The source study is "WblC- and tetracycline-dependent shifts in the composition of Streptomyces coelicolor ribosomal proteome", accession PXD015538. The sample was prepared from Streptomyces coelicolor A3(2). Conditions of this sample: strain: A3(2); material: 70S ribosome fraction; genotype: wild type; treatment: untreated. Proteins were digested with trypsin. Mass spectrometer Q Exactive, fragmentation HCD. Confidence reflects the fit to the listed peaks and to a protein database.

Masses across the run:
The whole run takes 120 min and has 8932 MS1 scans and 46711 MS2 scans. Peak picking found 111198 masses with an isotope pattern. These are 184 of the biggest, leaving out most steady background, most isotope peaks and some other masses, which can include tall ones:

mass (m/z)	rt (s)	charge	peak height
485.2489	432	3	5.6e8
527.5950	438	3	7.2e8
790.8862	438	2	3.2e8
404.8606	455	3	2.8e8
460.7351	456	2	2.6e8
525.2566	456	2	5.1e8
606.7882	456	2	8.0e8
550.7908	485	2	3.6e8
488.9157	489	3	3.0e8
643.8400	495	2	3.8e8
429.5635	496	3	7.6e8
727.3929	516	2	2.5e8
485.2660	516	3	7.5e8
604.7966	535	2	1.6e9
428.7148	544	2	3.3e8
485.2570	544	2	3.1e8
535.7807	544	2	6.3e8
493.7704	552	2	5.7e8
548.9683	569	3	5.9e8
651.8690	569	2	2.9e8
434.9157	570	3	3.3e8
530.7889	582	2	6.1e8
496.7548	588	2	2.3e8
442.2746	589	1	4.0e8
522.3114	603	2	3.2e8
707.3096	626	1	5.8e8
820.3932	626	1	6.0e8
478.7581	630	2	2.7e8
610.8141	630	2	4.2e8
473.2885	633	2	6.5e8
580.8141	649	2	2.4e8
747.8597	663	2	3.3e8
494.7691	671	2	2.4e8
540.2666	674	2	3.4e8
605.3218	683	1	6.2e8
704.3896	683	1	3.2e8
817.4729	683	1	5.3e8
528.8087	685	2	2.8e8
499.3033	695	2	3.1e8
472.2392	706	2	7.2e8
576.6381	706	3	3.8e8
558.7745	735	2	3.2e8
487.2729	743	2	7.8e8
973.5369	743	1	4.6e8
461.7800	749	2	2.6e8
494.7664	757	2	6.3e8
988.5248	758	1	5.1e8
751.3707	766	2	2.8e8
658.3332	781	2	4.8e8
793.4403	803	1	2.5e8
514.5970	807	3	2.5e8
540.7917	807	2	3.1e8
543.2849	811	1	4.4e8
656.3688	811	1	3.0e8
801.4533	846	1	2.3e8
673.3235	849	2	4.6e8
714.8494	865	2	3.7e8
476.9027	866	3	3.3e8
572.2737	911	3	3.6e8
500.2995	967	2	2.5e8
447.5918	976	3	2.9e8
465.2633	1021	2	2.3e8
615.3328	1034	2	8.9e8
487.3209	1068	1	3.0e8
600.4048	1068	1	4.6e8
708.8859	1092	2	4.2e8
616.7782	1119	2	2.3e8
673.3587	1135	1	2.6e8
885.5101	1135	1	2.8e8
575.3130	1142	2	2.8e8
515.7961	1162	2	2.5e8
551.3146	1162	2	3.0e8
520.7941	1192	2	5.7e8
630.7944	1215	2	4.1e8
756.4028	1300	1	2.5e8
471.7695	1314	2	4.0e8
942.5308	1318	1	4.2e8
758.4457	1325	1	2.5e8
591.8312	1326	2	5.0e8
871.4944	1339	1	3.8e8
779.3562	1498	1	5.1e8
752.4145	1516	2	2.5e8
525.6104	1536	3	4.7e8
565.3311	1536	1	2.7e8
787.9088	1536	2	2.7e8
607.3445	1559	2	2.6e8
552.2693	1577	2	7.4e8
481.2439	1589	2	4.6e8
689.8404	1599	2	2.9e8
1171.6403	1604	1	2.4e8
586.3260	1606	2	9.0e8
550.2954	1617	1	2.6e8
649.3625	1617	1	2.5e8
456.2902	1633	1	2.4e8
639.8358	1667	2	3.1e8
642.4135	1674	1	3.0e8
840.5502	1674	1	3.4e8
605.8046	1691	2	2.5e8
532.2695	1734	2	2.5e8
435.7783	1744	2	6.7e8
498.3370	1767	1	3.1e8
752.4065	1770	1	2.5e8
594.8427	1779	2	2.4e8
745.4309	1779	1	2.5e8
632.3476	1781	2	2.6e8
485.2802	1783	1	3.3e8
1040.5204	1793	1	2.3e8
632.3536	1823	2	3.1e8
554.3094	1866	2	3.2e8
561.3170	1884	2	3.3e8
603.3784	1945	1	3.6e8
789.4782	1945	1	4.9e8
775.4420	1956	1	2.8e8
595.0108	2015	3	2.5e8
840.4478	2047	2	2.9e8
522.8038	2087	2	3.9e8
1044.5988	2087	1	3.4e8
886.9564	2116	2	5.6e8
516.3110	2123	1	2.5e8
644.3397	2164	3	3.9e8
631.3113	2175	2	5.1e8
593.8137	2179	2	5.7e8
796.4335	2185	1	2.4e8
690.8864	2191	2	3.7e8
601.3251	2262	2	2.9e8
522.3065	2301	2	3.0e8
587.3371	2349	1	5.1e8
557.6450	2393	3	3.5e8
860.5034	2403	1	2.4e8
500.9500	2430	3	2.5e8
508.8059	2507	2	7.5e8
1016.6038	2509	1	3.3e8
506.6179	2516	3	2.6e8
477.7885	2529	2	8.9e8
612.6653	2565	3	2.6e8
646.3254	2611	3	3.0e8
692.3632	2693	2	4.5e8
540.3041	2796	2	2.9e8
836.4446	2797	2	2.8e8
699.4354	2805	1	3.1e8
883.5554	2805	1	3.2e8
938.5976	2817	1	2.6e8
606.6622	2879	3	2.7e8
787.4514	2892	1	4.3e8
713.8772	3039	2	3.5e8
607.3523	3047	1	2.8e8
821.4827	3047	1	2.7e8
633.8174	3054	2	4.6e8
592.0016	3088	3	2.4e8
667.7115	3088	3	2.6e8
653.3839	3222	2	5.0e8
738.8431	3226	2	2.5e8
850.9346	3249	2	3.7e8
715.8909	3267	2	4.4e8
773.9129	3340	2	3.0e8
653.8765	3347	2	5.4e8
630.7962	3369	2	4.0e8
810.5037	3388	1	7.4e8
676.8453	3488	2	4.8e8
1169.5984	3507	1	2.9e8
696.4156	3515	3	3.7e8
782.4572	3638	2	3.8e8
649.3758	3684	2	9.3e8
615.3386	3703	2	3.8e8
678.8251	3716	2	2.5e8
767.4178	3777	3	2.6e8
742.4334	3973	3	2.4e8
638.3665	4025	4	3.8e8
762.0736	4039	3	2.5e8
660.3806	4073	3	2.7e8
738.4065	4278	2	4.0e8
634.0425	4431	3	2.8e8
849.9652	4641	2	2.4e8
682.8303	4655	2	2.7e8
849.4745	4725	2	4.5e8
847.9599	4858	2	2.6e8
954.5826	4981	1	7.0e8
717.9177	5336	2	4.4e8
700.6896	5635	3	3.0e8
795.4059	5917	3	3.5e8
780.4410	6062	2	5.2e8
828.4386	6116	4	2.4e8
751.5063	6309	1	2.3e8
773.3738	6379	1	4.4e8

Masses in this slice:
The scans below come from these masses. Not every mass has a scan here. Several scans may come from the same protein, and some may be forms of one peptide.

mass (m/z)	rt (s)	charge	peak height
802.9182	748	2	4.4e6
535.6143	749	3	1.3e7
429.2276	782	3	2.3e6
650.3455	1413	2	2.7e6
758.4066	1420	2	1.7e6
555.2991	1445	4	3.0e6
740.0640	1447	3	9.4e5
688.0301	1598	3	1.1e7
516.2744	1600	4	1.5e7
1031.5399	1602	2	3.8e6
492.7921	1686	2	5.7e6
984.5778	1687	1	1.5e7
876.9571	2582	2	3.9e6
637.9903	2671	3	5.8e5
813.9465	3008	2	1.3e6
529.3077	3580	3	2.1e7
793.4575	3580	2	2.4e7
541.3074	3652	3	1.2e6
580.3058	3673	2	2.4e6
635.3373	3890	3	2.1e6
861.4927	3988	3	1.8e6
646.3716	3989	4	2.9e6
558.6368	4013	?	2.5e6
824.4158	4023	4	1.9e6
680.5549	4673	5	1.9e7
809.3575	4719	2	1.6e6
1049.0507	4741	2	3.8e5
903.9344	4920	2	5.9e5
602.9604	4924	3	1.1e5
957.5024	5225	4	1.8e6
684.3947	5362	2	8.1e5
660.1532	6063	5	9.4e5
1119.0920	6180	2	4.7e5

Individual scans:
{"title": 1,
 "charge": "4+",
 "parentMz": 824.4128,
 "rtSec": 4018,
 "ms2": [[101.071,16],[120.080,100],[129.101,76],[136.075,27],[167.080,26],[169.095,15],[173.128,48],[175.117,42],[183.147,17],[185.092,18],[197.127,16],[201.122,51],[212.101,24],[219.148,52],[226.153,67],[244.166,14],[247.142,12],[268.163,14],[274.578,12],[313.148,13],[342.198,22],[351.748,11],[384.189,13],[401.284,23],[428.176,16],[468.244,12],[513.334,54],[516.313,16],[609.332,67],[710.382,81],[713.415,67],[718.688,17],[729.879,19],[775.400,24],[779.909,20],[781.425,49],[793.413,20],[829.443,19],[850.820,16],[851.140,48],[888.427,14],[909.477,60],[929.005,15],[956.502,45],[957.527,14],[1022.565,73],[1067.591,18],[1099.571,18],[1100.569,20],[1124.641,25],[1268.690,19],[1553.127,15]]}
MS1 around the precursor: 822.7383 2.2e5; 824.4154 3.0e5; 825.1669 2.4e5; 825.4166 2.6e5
Suggested sequence: FVTPKPSAGAPSPNTDGDQSAFVLQAGHDILR isolated at M+1 - 0.55 / FVTPKPSAGAPSPN(deam)TDGDQSAFVLQAGHDILR - 0.25 / FVTPKPSAGAPSPNTDGDQ(deam)SAFVLQAGHDILR - 0.10
From: Gp5/Type VI secretion system Vgr protein OB-fold domain-containing protein (SCO4246, Q9L0P5)
Explained peaks, taking the likeliest candidate:
- Q immonium, 101.071
- F immonium, 120.080
- y1, 175.117
- a2, 219.148
- b2, 247.142
- int(PNT), 313.148
- int(DIL), 342.198
- y3, 401.284
- int(PNTD), 428.176
- y4, 516.313
- y6, 710.382
- y20^3, 718.688
- b16-H2O^2, 775.400
- y7, 781.425
- y8, 909.477
- b10, 956.502
- y9, 1022.565
- y11, 1268.690

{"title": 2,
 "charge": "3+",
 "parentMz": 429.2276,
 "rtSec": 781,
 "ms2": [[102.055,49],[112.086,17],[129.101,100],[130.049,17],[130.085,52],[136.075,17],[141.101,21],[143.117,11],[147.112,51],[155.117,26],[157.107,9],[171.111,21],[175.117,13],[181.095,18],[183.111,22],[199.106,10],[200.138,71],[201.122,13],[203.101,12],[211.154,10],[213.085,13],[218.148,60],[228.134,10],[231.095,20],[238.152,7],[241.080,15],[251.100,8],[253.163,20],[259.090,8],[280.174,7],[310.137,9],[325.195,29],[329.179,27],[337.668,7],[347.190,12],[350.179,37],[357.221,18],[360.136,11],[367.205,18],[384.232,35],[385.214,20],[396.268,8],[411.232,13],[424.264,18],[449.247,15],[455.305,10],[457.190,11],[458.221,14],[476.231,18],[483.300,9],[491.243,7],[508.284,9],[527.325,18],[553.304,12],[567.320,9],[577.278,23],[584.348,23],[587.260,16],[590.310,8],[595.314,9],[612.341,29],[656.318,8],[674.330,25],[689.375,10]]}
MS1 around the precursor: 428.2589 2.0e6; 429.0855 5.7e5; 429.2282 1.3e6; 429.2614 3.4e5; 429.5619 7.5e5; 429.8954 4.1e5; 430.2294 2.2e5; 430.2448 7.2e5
Suggested sequence: NIRVEPTEEAK - 0.99
From: DNA-directed RNA polymerase subunit beta' (rpoC, Q8CJT1)
Explained peaks:
- E immonium, 102.055
- R-NH3 immonium, 112.086
- y1-H2O, 129.101
- y1-NH3, 130.085
- y1, 147.112
- a2, 200.138
- y2-NH3, 201.122
- y2, 218.148
- b2, 228.134
- y3-H2O, 329.179
- y6^2, 337.668
- y3, 347.190
- int(TEE), 360.136
- b3-NH3, 367.205
- b3, 384.232
- int(RVE), 385.214
- a4, 455.305
- int(EPTE), 457.190
- y4-H2O, 458.221
- y4, 476.231
- b4, 483.300
- y5, 577.278
- a5, 584.348
- b5-NH3, 595.314
- b5, 612.341
- y6-H2O, 656.318
- y6, 674.330

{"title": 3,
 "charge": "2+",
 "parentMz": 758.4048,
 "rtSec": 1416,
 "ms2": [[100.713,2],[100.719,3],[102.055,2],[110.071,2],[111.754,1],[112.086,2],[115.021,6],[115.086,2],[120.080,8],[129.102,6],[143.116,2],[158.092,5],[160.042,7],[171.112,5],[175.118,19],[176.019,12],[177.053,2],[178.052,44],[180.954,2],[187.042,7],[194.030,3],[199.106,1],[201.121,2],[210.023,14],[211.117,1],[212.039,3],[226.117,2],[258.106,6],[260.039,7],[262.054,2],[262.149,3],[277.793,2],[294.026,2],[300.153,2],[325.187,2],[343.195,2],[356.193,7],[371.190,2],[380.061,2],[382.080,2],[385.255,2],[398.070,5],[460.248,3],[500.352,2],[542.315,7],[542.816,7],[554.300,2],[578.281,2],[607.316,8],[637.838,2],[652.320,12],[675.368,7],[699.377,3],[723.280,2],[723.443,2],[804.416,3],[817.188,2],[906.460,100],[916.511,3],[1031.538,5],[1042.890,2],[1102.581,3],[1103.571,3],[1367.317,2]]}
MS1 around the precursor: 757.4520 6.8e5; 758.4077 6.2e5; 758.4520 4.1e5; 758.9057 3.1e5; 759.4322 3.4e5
Suggested sequence: AAVTAADQIGKVESR - 0.90
From: Gp5/Type VI secretion system Vgr protein OB-fold domain-containing protein (SCO4246, Q9L0P5)
Explained peaks:
- E immonium, 102.055
- R-NH3 immonium, 112.086
- a2, 115.086
- y1-NH3, 158.092
- y1, 175.118
- y2, 262.149
- b4-H2O, 325.187
- b4, 343.195
- b12-H2O^2, 554.300
- y12^2, 637.838
- y6, 675.368
- y8, 916.511
- y9, 1031.538
- y10, 1102.581

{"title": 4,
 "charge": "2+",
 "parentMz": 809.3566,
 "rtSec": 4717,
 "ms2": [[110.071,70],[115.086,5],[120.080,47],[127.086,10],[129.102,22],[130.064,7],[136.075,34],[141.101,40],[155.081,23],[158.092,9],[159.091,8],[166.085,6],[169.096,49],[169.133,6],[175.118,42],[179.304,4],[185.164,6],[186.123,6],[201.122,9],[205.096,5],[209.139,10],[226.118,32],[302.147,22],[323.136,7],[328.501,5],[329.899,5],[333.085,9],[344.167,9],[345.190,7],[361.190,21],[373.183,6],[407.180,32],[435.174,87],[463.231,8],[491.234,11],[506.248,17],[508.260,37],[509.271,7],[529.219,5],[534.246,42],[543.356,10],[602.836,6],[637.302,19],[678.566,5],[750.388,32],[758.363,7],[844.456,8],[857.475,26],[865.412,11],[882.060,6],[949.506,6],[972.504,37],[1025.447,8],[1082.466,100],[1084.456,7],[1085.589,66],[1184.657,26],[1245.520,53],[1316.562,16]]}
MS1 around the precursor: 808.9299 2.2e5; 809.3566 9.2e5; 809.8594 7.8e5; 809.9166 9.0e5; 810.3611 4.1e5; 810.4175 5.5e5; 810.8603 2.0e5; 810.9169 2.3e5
Suggested sequence: FGPAYGC(cam)DIEFWR - 0.99
From: Exopolysaccharide phosphotransferase SCO2592 (SCO2592, Q9L1I4)
Explained peaks:
- F immonium, 120.080
- Y immonium, 136.075
- y1-NH3, 158.092
- W immonium, 159.091
- y1, 175.118
- b2, 205.096
- int(GPA), 226.118
- b3, 302.147
- int(GC(cam)D), 333.085
- y2-NH3, 344.167
- a4, 345.190
- y2, 361.190
- b4, 373.183
- y3-NH3, 491.234
- y3, 508.260
- y4, 637.302
- y5, 750.388
- y6, 865.412
- y7, 1025.447
- y8, 1082.466
- y9, 1245.520
- y10, 1316.562

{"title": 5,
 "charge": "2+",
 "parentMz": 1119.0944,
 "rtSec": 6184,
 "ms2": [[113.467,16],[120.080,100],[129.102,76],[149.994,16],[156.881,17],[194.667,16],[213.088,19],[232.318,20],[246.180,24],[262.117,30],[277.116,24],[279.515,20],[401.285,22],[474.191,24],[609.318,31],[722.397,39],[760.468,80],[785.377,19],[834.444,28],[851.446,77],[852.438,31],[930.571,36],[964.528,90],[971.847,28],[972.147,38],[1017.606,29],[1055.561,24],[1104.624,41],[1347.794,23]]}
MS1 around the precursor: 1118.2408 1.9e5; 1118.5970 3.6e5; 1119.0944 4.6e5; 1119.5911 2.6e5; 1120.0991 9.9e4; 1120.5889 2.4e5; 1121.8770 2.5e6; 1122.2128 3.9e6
Suggested sequence: NFETVVEALESSGIPYVLLR isolated at M+1 - 0.90
From: Exopolysaccharide phosphotransferase SCO2592 (SCO2592, Q9L1I4)
Explained peaks:
- F immonium, 120.080
- b2, 262.117
- y3, 401.285
- b4-H2O, 474.191
- y6, 760.468
- y8, 930.571
- y9, 1017.606

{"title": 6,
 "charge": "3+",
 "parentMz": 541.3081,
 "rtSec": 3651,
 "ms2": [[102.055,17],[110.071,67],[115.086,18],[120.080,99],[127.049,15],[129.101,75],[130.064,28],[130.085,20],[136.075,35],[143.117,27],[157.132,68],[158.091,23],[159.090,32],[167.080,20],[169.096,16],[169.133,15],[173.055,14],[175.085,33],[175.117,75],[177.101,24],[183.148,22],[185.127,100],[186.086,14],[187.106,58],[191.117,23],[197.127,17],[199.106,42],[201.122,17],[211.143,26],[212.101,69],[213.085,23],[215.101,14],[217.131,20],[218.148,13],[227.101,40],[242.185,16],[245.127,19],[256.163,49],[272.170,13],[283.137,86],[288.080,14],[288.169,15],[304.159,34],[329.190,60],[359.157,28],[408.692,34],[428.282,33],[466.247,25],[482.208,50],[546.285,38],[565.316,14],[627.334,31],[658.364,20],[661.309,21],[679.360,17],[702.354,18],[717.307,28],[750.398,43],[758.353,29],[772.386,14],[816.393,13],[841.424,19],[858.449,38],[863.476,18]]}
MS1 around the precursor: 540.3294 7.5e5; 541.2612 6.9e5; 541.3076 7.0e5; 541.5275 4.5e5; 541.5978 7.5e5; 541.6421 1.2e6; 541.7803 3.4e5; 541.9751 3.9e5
Suggested sequence: LAAIPNAIPEGFRPR - 0.99
From: Exopolysaccharide phosphotransferase SCO2592 (SCO2592, Q9L1I4)
Explained peaks:
- E immonium, 102.055
- F immonium, 120.080
- a2, 157.132
- y1-NH3, 158.091
- y1, 175.117
- b2, 185.127
- b3, 256.163
- y2, 272.170
- int(PNA), 283.137
- y4^2, 288.169
- y11^2, 627.334
- y7-NH3, 841.424
- y7, 858.449

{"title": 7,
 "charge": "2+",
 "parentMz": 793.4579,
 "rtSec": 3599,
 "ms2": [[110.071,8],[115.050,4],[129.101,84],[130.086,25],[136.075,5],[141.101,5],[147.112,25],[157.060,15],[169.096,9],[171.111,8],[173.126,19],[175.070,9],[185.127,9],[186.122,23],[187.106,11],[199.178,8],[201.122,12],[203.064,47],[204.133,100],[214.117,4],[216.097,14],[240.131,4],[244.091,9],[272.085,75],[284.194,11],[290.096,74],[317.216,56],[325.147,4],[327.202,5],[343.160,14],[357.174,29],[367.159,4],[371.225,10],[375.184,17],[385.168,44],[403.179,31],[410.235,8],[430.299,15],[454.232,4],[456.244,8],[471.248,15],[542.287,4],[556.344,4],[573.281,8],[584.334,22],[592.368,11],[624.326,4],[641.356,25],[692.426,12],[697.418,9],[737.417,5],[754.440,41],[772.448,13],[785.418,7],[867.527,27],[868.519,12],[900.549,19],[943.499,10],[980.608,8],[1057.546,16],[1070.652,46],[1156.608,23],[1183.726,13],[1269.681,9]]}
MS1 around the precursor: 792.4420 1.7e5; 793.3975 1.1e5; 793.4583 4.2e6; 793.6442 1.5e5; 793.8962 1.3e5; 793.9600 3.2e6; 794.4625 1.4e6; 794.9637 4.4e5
Suggested sequence: SDSLIGLKENVIIGK - 0.99
From: DNA-directed RNA polymerase subunit beta' (rpoC, Q8CJT1)
Explained peaks:
- y1-H2O, 129.101
- y1-NH3, 130.086
- y1, 147.112
- int(IG), 171.111
- int(SL-CO), 173.126
- a2, 175.070
- y2-H2O, 186.122
- y2-NH3, 187.106
- int(SL), 201.122
- b2, 203.064
- y2, 204.133
- int(NV), 214.117
- int(EN-CO), 216.097
- int(EN), 244.091
- b3-H2O, 272.085
- int(LIG), 284.194
- b3, 290.096
- y3, 317.216
- int(ENV-H2O), 325.147
- int(NVI), 327.202
- int(ENV), 343.160
- int(LKE), 371.225
- a4, 375.184
- b4-H2O, 385.168
- b4, 403.179
- y4, 430.299
- int(ENVI), 456.244
- b6, 573.281
- y11^2, 592.368
- y13^2, 692.426
- y7-H2O, 754.440
- y7, 772.448
- y8, 900.549
- b9, 943.499
- b10, 1057.546
- y10, 1070.652
- b11, 1156.608
- y11, 1183.726
- b12, 1269.681

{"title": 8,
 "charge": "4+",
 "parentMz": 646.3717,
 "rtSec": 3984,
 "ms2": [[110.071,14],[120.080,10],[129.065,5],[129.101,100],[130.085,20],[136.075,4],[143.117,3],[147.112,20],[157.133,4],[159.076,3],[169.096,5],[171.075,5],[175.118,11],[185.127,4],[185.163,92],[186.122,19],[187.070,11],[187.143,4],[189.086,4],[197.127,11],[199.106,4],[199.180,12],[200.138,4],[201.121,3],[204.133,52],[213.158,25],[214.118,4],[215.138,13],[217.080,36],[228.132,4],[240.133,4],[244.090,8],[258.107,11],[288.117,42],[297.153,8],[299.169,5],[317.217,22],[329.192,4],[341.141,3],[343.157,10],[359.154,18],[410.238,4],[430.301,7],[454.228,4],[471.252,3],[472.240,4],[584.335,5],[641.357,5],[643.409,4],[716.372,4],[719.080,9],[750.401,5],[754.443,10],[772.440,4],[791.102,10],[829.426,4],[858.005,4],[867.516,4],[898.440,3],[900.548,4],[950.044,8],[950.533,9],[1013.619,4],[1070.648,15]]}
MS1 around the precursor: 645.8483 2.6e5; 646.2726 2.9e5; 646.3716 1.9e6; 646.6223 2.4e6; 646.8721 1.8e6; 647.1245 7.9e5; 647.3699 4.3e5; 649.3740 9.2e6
Relative to scan 7, this peptide measures about 996.56 Da heavier. Recurring here: scan 7's y1, y2, y3, y4, y8 and y10.
Suggested sequence: VLTDAAINAKSDSLIGLKENVIIGK - 0.90
From: DNA-directed RNA polymerase subunit beta' (rpoC, Q8CJT1)
Explained peaks:
- y1-H2O, 129.101
- y1-NH3, 130.085
- y1, 147.112
- a2, 185.163
- y2-H2O, 186.122
- y2, 204.133
- b2, 213.158
- int(DAA), 258.107
- int(TDA), 288.117
- int(AIN), 299.169
- y3, 317.217
- int(ENV), 343.157
- int(TDAA), 359.154
- y4, 430.301
- int(KENV), 471.252
- y6, 643.409
- y7-H2O, 754.443
- y8, 900.548
- y18^2, 950.044
- y9, 1013.619
- y10, 1070.648

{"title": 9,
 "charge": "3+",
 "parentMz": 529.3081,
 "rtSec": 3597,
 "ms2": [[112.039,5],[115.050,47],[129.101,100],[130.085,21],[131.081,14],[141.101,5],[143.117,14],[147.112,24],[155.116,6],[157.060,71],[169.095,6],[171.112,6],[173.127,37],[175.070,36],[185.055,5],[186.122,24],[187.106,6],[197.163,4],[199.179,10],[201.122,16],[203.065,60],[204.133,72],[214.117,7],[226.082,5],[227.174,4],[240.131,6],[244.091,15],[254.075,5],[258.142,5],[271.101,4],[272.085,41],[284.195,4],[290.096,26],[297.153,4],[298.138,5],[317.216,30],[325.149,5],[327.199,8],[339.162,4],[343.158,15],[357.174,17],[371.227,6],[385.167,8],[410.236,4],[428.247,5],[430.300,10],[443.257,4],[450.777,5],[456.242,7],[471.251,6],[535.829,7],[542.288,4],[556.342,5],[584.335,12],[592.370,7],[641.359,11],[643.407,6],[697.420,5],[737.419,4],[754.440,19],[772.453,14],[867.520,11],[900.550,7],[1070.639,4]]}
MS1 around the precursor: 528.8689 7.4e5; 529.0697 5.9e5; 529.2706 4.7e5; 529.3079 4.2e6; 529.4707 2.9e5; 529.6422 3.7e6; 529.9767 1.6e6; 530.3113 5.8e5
Same neutral mass as scan 7, in a different charge state and at about the same time. Shared peaks include scan 7's y1, y2, y3, y4, y7, y8, y10 and y11^2.
Suggested sequence: SDSLIGLKENVIIGK - 0.99
From: DNA-directed RNA polymerase subunit beta' (rpoC, Q8CJT1)
Explained peaks:
- y1-H2O, 129.101
- y1-NH3, 130.085
- int(IG-CO), 143.117
- y1, 147.112
- int(IG), 171.112
- int(SL-CO), 173.127
- a2, 175.070
- b2-H2O, 185.055
- y2-H2O, 186.122
- y2-NH3, 187.106
- int(LI-CO), 199.179
- int(SL), 201.122
- b2, 203.065
- y2, 204.133
- int(NV), 214.117
- int(EN-H2O), 226.082
- int(LI), 227.174
- int(KE-H2O), 240.131
- int(EN), 244.091
- int(KE), 258.142
- b3-H2O, 272.085
- int(LIG), 284.195
- b3, 290.096
- y3, 317.216
- int(ENV-H2O), 325.149
- int(NVI), 327.199
- int(ENV), 343.158
- int(LKE), 371.227
- b4-H2O, 385.167
- int(GLKE), 428.247
- y4, 430.300
- y8^2, 450.777
- int(ENVI), 456.242
- int(KENV), 471.251
- y10^2, 535.829
- y11^2, 592.370
- y6, 643.407
- y7-H2O, 754.440
- y7, 772.453
- y8, 900.550
- y10, 1070.639

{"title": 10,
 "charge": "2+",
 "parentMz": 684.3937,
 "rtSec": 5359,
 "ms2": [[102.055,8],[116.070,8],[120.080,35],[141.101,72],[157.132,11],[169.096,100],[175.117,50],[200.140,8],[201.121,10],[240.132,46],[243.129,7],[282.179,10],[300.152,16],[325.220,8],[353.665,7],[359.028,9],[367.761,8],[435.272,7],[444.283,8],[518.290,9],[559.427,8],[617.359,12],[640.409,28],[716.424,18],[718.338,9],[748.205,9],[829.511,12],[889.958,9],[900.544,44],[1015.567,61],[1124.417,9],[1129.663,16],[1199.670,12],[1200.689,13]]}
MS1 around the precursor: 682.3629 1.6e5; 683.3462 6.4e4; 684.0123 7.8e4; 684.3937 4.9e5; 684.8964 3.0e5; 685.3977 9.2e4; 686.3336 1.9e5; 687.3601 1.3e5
Suggested sequence: APAIDALVVLTER - 0.99
From: Exopolysaccharide phosphotransferase SCO2592 (SCO2592, Q9L1I4)
Explained peaks:
- E immonium, 102.055
- a2, 141.101
- b2, 169.096
- y1, 175.117
- b3, 240.132
- int(PAI), 282.179
- int(AID), 300.152
- y4, 518.290
- y5, 617.359
- y6, 716.424
- y7, 829.511
- y8, 900.544
- y9, 1015.567

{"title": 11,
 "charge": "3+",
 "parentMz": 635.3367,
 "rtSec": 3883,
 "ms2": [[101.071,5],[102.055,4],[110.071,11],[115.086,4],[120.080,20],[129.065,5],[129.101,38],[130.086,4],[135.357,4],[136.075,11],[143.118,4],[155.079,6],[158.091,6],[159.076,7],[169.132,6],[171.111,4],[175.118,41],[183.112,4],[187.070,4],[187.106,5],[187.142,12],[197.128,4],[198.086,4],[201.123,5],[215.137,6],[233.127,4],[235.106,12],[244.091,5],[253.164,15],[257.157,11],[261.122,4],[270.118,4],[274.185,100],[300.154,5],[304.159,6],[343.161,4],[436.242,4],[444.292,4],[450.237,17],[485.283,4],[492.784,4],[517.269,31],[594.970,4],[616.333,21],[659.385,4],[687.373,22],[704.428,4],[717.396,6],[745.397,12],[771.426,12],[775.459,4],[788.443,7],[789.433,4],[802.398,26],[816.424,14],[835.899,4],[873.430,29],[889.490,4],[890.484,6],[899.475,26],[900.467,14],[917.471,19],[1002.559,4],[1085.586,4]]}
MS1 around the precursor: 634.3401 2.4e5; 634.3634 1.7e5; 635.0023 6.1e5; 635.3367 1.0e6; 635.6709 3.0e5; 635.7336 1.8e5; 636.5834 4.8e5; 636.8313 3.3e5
Suggested sequence: LRQSPYATLADAVGADVR isolated at M+1 - 0.90
From: Dihydroorotate dehydrogenase (quinone) (pyrD, Q9KXR7)
Explained peaks:
- Q immonium, 101.071
- int(GA), 129.065
- Y immonium, 136.075
- int(AV-CO), 143.118
- y1-NH3, 158.091
- int(AD-CO), 159.076
- int(AV), 171.111
- y1, 175.118
- int(AD), 187.070
- int(TL-CO), 187.142
- int(TL-H2O), 197.128
- int(TL), 215.137
- int(PY-CO), 233.127
- int(YA), 235.106
- int(GAD), 244.091
- b2-NH3, 253.164
- y2-NH3, 257.157
- int(PY), 261.122
- y2, 274.185
- y6-NH3^2, 300.154
- int(DAVG), 343.161
- b8-H2O^2, 450.237
- b4, 485.283
- y5, 517.269
- y6, 616.333
- y7, 687.373
- a6, 717.396
- b6, 745.397
- y8, 802.398
- b7, 816.424
- y9, 873.430
- b8-H2O, 899.475
- b8-NH3, 900.467
- b8, 917.471

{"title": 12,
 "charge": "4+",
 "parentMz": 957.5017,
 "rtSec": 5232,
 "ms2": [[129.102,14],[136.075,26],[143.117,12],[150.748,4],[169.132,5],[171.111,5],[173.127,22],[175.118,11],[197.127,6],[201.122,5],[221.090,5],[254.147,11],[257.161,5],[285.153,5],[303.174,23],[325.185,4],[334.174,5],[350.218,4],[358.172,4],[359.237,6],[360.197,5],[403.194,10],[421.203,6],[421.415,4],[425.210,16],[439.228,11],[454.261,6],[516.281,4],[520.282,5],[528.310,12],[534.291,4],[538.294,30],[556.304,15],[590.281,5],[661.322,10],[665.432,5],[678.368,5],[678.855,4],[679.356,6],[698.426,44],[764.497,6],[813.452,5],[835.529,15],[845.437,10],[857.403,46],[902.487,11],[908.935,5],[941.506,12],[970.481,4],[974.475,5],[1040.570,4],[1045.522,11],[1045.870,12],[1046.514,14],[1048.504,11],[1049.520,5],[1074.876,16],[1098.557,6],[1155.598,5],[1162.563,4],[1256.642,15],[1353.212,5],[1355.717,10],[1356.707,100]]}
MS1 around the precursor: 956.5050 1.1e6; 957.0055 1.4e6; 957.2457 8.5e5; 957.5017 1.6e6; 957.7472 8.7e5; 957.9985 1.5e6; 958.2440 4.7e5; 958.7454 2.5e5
Suggested sequence: SLYGLASGGGGSDPASATRLPSVANAIVTDVQDPLKQGR isolated at M+1 - 0.75 / SLYGLASGGGGSDPASATRLPSVAN(deam)AIVTDVQDPLKQGR - 0.10
From: Gp5/Type VI secretion system Vgr protein OB-fold domain-containing protein (SCO4246, Q9L0P5)
Explained peaks, taking the likeliest candidate:
- Y immonium, 136.075
- a2, 173.127
- y1, 175.118
- b2, 201.122
- int(VAN), 285.153
- int(LYG), 334.174
- y3, 360.197
- b4-H2O, 403.194
- b4, 421.203
- int(DPLK), 454.261
- b5-H2O, 516.281
- b5, 534.291
- y12^2, 678.368
- y6, 698.426
- y7, 813.452
- y8, 941.506
- y9, 1040.570
- y32^3, 1045.522
- y10, 1155.598
- y11, 1256.642
- y12, 1355.717

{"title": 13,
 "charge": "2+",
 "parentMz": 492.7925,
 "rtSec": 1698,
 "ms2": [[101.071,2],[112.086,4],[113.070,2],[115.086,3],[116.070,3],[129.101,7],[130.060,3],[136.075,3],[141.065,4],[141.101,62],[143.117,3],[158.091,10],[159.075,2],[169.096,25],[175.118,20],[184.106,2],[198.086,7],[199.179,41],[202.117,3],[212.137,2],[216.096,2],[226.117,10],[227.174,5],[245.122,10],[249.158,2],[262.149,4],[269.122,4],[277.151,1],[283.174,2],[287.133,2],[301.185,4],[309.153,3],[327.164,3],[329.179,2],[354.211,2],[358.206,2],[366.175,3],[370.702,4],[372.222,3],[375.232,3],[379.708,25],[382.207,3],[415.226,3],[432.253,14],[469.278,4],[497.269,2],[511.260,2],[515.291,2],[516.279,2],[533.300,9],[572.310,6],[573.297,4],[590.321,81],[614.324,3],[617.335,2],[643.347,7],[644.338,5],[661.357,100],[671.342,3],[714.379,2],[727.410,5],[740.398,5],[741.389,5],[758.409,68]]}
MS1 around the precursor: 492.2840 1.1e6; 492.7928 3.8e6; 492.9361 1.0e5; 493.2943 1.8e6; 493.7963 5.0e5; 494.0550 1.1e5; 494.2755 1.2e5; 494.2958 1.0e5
Suggested sequence: LIPAGTGLSR - 0.99
From: DNA-directed RNA polymerase subunit beta' (rpoC, Q8CJT1)
Explained peaks:
- R-NH3 immonium, 112.086
- int(GT-H2O), 141.065
- int(PA-CO), 141.101
- y1-NH3, 158.091
- int(GT), 159.075
- int(PA), 169.096
- y1, 175.118
- int(GTG-H2O), 198.086
- a2, 199.179
- int(GTG), 216.096
- int(PAG), 226.117
- b2, 227.174
- y2-NH3, 245.122
- y2, 262.149
- int(AGTG), 287.133
- int(PAGT), 327.164
- int(GTGL), 329.179
- y3-NH3, 358.206
- y8-H2O^2, 370.702
- y3, 375.232
- y8^2, 379.708
- y4-NH3, 415.226
- y4, 432.253
- int(PAGTGL), 497.269
- y5-H2O, 515.291
- y5, 533.300
- y6-H2O, 572.310
- y6-NH3, 573.297
- y6, 590.321
- y7-H2O, 643.347
- y7-NH3, 644.338
- y7, 661.357
- y8-H2O, 740.398
- y8-NH3, 741.389
- y8, 758.409

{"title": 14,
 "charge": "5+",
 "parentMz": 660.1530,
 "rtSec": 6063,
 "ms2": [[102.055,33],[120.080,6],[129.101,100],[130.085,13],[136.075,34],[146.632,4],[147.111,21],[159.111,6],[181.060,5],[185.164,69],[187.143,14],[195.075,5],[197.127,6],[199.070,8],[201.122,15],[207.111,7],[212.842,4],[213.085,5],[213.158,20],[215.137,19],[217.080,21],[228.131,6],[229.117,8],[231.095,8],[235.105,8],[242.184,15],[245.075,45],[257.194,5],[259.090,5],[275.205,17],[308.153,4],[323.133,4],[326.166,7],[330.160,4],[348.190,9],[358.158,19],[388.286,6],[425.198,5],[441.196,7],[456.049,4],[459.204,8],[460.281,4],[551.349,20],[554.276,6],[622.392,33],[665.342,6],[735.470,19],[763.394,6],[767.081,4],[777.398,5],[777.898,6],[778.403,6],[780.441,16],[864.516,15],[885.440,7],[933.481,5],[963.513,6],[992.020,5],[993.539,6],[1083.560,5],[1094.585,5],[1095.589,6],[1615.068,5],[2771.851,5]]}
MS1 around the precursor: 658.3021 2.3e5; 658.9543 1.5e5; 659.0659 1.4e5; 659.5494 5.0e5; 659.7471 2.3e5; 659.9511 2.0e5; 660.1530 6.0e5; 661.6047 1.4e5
Suggested sequence: VLDELTLTKTDLEM(ox)QIESLNEELAYLKK isolated at M+1 - 0.85
Explained peaks:
- E immonium, 102.055
- y1-H2O, 129.101
- y1-NH3, 130.085
- Y immonium, 136.075
- y1, 147.111
- a2, 185.164
- b2, 213.158
- y2-H2O, 257.194
- y2, 275.205
- int(TDL), 330.160
- int(LAY), 348.190
- int(LDE), 358.158
- y3, 388.286
- int(DELT), 459.204
- y4, 551.349
- y5, 622.392
- y6, 735.470
- y7, 864.516
- y8, 993.539

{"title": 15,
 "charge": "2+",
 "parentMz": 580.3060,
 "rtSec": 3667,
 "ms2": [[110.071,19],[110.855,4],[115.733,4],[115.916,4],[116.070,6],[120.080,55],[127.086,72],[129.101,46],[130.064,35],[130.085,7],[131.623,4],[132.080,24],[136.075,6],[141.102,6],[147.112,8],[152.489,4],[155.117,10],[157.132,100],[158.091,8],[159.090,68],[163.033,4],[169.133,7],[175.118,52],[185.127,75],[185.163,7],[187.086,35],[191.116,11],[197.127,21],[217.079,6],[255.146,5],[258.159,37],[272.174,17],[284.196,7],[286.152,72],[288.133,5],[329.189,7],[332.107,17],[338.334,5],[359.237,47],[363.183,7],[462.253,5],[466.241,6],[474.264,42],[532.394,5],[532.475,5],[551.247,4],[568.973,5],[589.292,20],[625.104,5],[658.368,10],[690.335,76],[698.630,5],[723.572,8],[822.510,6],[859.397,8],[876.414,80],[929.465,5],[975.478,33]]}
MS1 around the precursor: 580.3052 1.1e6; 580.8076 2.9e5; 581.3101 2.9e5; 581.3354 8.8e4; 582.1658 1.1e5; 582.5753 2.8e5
Suggested sequence: ALVWTDDLAR - 0.99
From: Glycerol operon regulatory protein (gylR, P15360)
Explained peaks:
- a2, 157.132
- y1-NH3, 158.091
- W immonium, 159.090
- y1, 175.118
- b2, 185.127
- int(TD), 217.079
- int(VW-CO), 258.159
- b3, 284.196
- int(VW), 286.152
- int(WT), 288.133
- int(TDD), 332.107
- y3, 359.237
- y4, 474.264
- y5, 589.292
- y6, 690.335
- y7, 876.414
- y8, 975.478

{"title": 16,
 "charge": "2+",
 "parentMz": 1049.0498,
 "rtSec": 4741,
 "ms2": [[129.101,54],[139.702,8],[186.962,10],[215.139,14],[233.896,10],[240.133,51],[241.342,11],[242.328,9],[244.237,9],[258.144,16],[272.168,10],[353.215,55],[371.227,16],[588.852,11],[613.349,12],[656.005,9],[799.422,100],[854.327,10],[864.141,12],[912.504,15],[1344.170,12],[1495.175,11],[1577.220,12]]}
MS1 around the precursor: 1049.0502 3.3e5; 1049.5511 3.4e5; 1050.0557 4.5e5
Suggested sequence: (cam)-VTIIESGDAELLPGELVER - 0.40
From: DNA-directed RNA polymerase subunit beta' (rpoC, Q8CJT1), if the peptide is right
Explained peaks:
- a1, 129.101
- b2-H2O, 240.133
- b2, 258.144
- b3-H2O, 353.215
- b3, 371.227
- b5, 613.349
- y7, 799.422
- y8, 912.504

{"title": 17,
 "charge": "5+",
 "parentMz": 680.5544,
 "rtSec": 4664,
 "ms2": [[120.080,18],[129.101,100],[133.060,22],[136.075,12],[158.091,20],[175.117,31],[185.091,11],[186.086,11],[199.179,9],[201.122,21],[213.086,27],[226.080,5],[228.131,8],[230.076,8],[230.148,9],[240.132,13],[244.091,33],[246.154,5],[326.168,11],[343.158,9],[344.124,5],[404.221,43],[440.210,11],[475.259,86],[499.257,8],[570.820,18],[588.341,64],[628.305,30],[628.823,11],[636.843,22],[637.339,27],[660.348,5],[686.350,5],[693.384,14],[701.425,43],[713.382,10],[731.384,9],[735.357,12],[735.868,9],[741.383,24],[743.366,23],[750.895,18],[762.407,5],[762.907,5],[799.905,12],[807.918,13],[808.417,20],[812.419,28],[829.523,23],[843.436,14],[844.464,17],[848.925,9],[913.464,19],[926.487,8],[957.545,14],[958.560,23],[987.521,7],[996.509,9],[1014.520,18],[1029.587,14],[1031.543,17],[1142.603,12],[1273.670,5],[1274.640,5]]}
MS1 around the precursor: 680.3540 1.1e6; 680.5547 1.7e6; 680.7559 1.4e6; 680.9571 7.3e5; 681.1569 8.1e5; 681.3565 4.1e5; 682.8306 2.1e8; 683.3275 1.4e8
Suggested sequence: no peptide assigned

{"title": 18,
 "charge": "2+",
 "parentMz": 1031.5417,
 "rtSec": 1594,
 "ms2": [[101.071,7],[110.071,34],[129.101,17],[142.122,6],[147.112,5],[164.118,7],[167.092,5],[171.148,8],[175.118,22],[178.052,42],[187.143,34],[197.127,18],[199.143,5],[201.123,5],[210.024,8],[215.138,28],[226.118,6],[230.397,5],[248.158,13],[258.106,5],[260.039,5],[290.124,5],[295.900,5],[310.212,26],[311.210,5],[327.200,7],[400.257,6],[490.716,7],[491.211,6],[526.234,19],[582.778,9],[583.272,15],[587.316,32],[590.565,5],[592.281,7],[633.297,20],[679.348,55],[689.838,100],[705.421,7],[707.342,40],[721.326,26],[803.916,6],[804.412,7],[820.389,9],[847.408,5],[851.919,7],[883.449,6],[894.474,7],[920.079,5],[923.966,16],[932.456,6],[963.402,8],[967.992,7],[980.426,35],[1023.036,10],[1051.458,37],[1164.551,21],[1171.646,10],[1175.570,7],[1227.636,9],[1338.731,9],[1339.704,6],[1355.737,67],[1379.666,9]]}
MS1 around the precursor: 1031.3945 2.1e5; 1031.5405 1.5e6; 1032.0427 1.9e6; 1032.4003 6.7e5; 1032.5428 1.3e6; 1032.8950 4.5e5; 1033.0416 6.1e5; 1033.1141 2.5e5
Suggested sequence: VVQEGGHPASGRPQLMGITK - 0.90
From: DNA-directed RNA polymerase subunit beta' (rpoC, Q8CJT1)
Explained peaks:
- Q immonium, 101.071
- H immonium, 110.071
- y1-H2O, 129.101
- y1, 147.112
- a2, 171.148
- b2, 199.143
- y2, 248.158
- b3, 327.200
- y4-H2O, 400.257
- a7, 679.348
- b7, 707.342
- y16^2, 803.916
- y16^2 isotope, 804.412
- y18-NH3^2, 923.966
- parent-NH3^2, 1023.036
- y13, 1355.737

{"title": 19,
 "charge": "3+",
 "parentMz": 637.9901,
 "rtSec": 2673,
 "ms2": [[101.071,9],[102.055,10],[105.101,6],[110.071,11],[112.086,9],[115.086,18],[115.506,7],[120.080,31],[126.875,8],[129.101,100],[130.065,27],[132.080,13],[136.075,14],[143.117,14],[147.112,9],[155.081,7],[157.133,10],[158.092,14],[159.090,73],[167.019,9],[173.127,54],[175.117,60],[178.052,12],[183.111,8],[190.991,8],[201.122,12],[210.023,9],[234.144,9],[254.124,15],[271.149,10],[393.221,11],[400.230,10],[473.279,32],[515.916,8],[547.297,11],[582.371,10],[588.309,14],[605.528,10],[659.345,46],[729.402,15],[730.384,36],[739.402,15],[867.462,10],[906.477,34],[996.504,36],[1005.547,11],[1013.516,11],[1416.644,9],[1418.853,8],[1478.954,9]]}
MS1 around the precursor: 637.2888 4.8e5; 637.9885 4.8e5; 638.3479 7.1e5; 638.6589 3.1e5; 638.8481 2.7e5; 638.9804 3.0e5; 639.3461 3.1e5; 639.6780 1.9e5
Suggested sequence: SGVRPLEQEWAADQAVR - 0.99
From: 3-oxoacyl-[acyl-carrier-protein] synthase 2 (fabF, Q9RDP7)
Explained peaks:
- Q immonium, 101.071
- E immonium, 102.055
- R-NH3 immonium, 112.086
- y1-NH3, 158.092
- W immonium, 159.090
- y1, 175.117
- b4, 400.230
- y4, 473.279
- y5, 588.309
- y6, 659.345
- y7, 730.384
- b7, 739.402
- b8, 867.462
- b9, 996.504

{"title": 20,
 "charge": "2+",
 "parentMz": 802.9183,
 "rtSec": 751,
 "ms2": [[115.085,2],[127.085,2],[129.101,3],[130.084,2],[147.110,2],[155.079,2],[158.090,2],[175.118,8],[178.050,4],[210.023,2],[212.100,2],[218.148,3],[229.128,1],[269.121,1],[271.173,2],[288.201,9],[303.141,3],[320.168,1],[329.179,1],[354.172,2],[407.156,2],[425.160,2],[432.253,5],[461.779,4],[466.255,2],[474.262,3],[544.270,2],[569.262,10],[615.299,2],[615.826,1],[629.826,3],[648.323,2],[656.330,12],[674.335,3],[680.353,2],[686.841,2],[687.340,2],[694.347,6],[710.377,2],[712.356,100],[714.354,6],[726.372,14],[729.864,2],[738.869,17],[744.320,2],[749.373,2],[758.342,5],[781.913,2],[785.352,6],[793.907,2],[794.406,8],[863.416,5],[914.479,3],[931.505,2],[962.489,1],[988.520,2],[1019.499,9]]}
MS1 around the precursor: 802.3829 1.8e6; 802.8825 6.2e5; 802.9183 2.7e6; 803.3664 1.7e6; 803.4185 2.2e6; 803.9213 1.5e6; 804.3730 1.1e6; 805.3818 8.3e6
Relative to scan 2, this peptide measures about 319.16 Da heavier. Shared peaks include scan 2's y1, y2 and y6. Shifted by that mass: scan 2's b5 to 931.505 (b7 here).
Suggested sequence: YRNIRVEPTEEAK - 0.90
From: DNA-directed RNA polymerase subunit beta' (rpoC, Q8CJT1)
Explained peaks:
- y1-H2O, 129.101
- y1-NH3, 130.084
- y1, 147.110
- y2, 218.148
- b2-NH3, 303.141
- b2, 320.168
- y3-H2O, 329.179
- b7^2, 466.255
- b10^2, 629.826
- y6, 674.335
- b11^2, 694.347
- b12^2, 729.864
- parent-H2O^2, 793.907
- parent-NH3^2, 794.406
- b7-NH3, 914.479
- b7, 931.505

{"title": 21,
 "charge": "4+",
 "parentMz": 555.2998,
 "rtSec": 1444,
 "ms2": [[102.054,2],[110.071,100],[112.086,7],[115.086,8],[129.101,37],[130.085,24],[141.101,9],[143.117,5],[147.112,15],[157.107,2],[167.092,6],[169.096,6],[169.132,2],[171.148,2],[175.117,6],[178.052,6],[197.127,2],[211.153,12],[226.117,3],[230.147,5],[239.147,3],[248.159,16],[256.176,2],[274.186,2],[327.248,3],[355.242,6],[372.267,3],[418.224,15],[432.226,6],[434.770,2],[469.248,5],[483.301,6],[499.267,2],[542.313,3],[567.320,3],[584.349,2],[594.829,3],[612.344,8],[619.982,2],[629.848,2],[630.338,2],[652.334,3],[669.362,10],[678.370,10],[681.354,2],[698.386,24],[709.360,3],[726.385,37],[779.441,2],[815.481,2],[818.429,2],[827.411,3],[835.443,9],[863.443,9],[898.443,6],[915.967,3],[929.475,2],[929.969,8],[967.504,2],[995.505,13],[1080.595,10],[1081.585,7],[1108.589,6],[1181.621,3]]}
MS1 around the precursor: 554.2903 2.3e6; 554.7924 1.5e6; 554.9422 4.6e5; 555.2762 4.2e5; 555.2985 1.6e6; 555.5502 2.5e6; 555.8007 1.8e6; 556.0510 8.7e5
Relative to scan 18, this peptide measures about 156.10 Da heavier. Shared peaks include that scan's y1 and y2. Moved by the same mass: scan 18's b2 to 355.242 (b3 here), b3 to 483.301 (b4 here), b7 to 863.443 (b8 here).
Suggested sequence: RVVQEGGHPASGRPQLMGITK - 0.99
From: DNA-directed RNA polymerase subunit beta' (rpoC, Q8CJT1)
Explained peaks:
- E immonium, 102.054
- H immonium, 110.071
- R-NH3 immonium, 112.086
- y1-H2O, 129.101
- y1-NH3, 130.085
- int(PA-CO), 141.101
- y1, 147.112
- int(PA), 169.096
- int(PQ), 226.117
- y2-H2O, 230.147
- b2-NH3, 239.147
- y2, 248.159
- b2, 256.176
- a3, 327.248
- b3, 355.242
- b8^2, 432.226
- int(PASGR), 469.248
- b4, 483.301
- a5, 584.349
- b5, 612.344
- b18^3, 619.982
- y12^2, 629.848
- b6-NH3, 652.334
- b6, 669.362
- y13^2, 678.370
- a7, 698.386
- b7-NH3, 709.360
- b7, 726.385
- b16^2, 835.443
- b8, 863.443
- b18^2, 929.475

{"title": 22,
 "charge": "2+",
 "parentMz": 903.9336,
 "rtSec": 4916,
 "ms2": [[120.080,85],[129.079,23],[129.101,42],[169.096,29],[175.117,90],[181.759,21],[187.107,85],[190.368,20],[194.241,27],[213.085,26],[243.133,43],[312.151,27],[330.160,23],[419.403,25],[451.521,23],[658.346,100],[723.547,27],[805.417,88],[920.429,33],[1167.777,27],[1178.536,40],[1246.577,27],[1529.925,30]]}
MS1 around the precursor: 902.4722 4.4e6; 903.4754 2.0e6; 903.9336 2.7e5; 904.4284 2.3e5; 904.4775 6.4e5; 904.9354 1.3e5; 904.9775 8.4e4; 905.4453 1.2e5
Suggested sequence: SVLESIEEDFPESVAR - 0.90
From: Exopolysaccharide phosphotransferase SCO2592 (SCO2592, Q9L1I4)
Explained peaks:
- F immonium, 120.080
- b2-H2O, 169.096
- y1, 175.117
- b2, 187.107
- int(LE), 243.133
- y6, 658.346
- y7, 805.417
- y8, 920.429
- y10, 1178.536
- b11, 1246.577

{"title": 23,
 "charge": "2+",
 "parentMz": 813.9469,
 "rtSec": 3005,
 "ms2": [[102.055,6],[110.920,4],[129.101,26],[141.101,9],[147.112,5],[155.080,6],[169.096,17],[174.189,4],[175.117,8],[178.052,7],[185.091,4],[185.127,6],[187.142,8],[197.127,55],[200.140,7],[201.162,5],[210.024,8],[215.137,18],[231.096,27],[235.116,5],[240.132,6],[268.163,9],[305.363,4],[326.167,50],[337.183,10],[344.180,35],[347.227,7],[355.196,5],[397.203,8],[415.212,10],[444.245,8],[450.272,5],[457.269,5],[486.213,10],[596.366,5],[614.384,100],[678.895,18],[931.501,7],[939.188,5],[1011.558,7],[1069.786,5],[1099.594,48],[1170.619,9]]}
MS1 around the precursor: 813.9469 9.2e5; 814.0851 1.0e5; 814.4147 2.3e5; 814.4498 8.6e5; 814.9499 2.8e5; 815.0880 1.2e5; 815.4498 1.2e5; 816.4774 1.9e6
Suggested sequence: ITEIAPATTDPGISIK - 0.99
From: Gp5/Type VI secretion system Vgr protein OB-fold domain-containing protein (SCO4246, Q9L0P5)
Explained peaks:
- E immonium, 102.055
- y1-H2O, 129.101
- int(AP-CO), 141.101
- y1, 147.112
- int(PG), 155.080
- int(AP), 169.096
- int(IA), 185.127
- a2, 187.142
- b2-H2O, 197.127
- b2, 215.137
- int(TE), 231.096
- int(APA), 240.132
- int(PGI), 268.163
- b3-H2O, 326.167
- b3, 344.180
- y3, 347.227
- int(PGIS), 355.196
- int(PATTD), 486.213
- y6, 614.384
- y9, 931.501
- y11, 1099.594

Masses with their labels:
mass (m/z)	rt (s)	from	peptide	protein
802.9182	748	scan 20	YRNIRVEPTEEAK	rpoC
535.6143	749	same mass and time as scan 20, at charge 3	YRNIRVEPTEEAK	rpoC
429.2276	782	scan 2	NIRVEPTEEAK	rpoC
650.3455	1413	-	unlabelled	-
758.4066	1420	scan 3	AAVTAADQIGKVESR	Gp5/Type VI secretion system Vgr protein OB-fold domain-containing protein (Q9L0P5)
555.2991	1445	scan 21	RVVQEGGHPASGRPQLMGITK	rpoC
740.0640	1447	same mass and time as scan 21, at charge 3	RVVQEGGHPASGRPQLMGITK	rpoC
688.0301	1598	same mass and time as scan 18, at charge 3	VVQEGGHPASGRPQLMGITK	rpoC
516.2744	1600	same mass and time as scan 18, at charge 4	VVQEGGHPASGRPQLMGITK	rpoC
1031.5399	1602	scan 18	VVQEGGHPASGRPQLMGITK	rpoC
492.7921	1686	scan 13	LIPAGTGLSR	rpoC
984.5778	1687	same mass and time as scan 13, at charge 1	LIPAGTGLSR	rpoC
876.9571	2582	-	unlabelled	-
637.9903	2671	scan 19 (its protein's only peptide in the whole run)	SGVRPLEQEWAADQAVR	fabF (rests on one peptide)
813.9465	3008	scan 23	ITEIAPATTDPGISIK	Gp5/Type VI secretion system Vgr protein OB-fold domain-containing protein (Q9L0P5)
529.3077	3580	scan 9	SDSLIGLKENVIIGK	rpoC
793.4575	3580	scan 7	SDSLIGLKENVIIGK	rpoC
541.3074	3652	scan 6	LAAIPNAIPEGFRPR	SCO2592
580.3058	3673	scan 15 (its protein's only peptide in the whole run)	ALVWTDDLAR	gylR (rests on one peptide)
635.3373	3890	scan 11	LRQSPYATLADAVGADVR isolated at M+1	pyrD
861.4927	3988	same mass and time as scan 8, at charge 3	VLTDAAINAKSDSLIGLKENVIIGK	rpoC
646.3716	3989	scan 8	VLTDAAINAKSDSLIGLKENVIIGK	rpoC
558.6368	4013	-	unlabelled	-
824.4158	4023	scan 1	FVTPKPSAGAPSPNTDGDQSAFVLQAGHDILR isolated at M+1 (uncertain)	Gp5/Type VI secretion system Vgr protein OB-fold domain-containing protein (Q9L0P5)
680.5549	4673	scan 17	unlabelled	-
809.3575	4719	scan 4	FGPAYGC(cam)DIEFWR	SCO2592
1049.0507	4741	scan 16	(cam)-VTIIESGDAELLPGELVER (only a guess)	rpoC, if the peptide is right
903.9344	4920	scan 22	SVLESIEEDFPESVAR	SCO2592
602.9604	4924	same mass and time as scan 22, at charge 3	SVLESIEEDFPESVAR	SCO2592
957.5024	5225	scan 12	SLYGLASGGGGSDPASATRLPSVANAIVTDVQDPLKQGR isolated at M+1 (uncertain)	Gp5/Type VI secretion system Vgr protein OB-fold domain-containing protein (Q9L0P5)
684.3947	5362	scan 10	APAIDALVVLTER	SCO2592
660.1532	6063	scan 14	VLDELTLTKTDLEM(ox)QIESLNEELAYLKK isolated at M+1	-
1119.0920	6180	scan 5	NFETVVEALESSGIPYVLLR isolated at M+1	SCO2592

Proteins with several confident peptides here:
- Scans 1, 3, 12 and 23: 4 peptides of Gp5/Type VI secretion system Vgr protein OB-fold domain-containing protein (SCO4246, Q9L0P5). These scans cover residues 184-215, 218-232, 242-257 and 360-398 of its 643 residues.
- Scans 2, 7, 8, 9, 13, 18, 20 and 21: 7 peptides of DNA-directed RNA polymerase subunit beta' (rpoC, Q8CJT1). These scans cover residues 1175-1195 and 1215-1262 of its 1299 residues. Scan 16 may belong here too.
- Scans 4, 5, 6, 10 and 22: 5 peptides of Exopolysaccharide phosphotransferase SCO2592 (SCO2592, Q9L1I4). These scans cover residues 161-173, 189-203, 466-485, 562-574 and 830-845 of its 942 residues.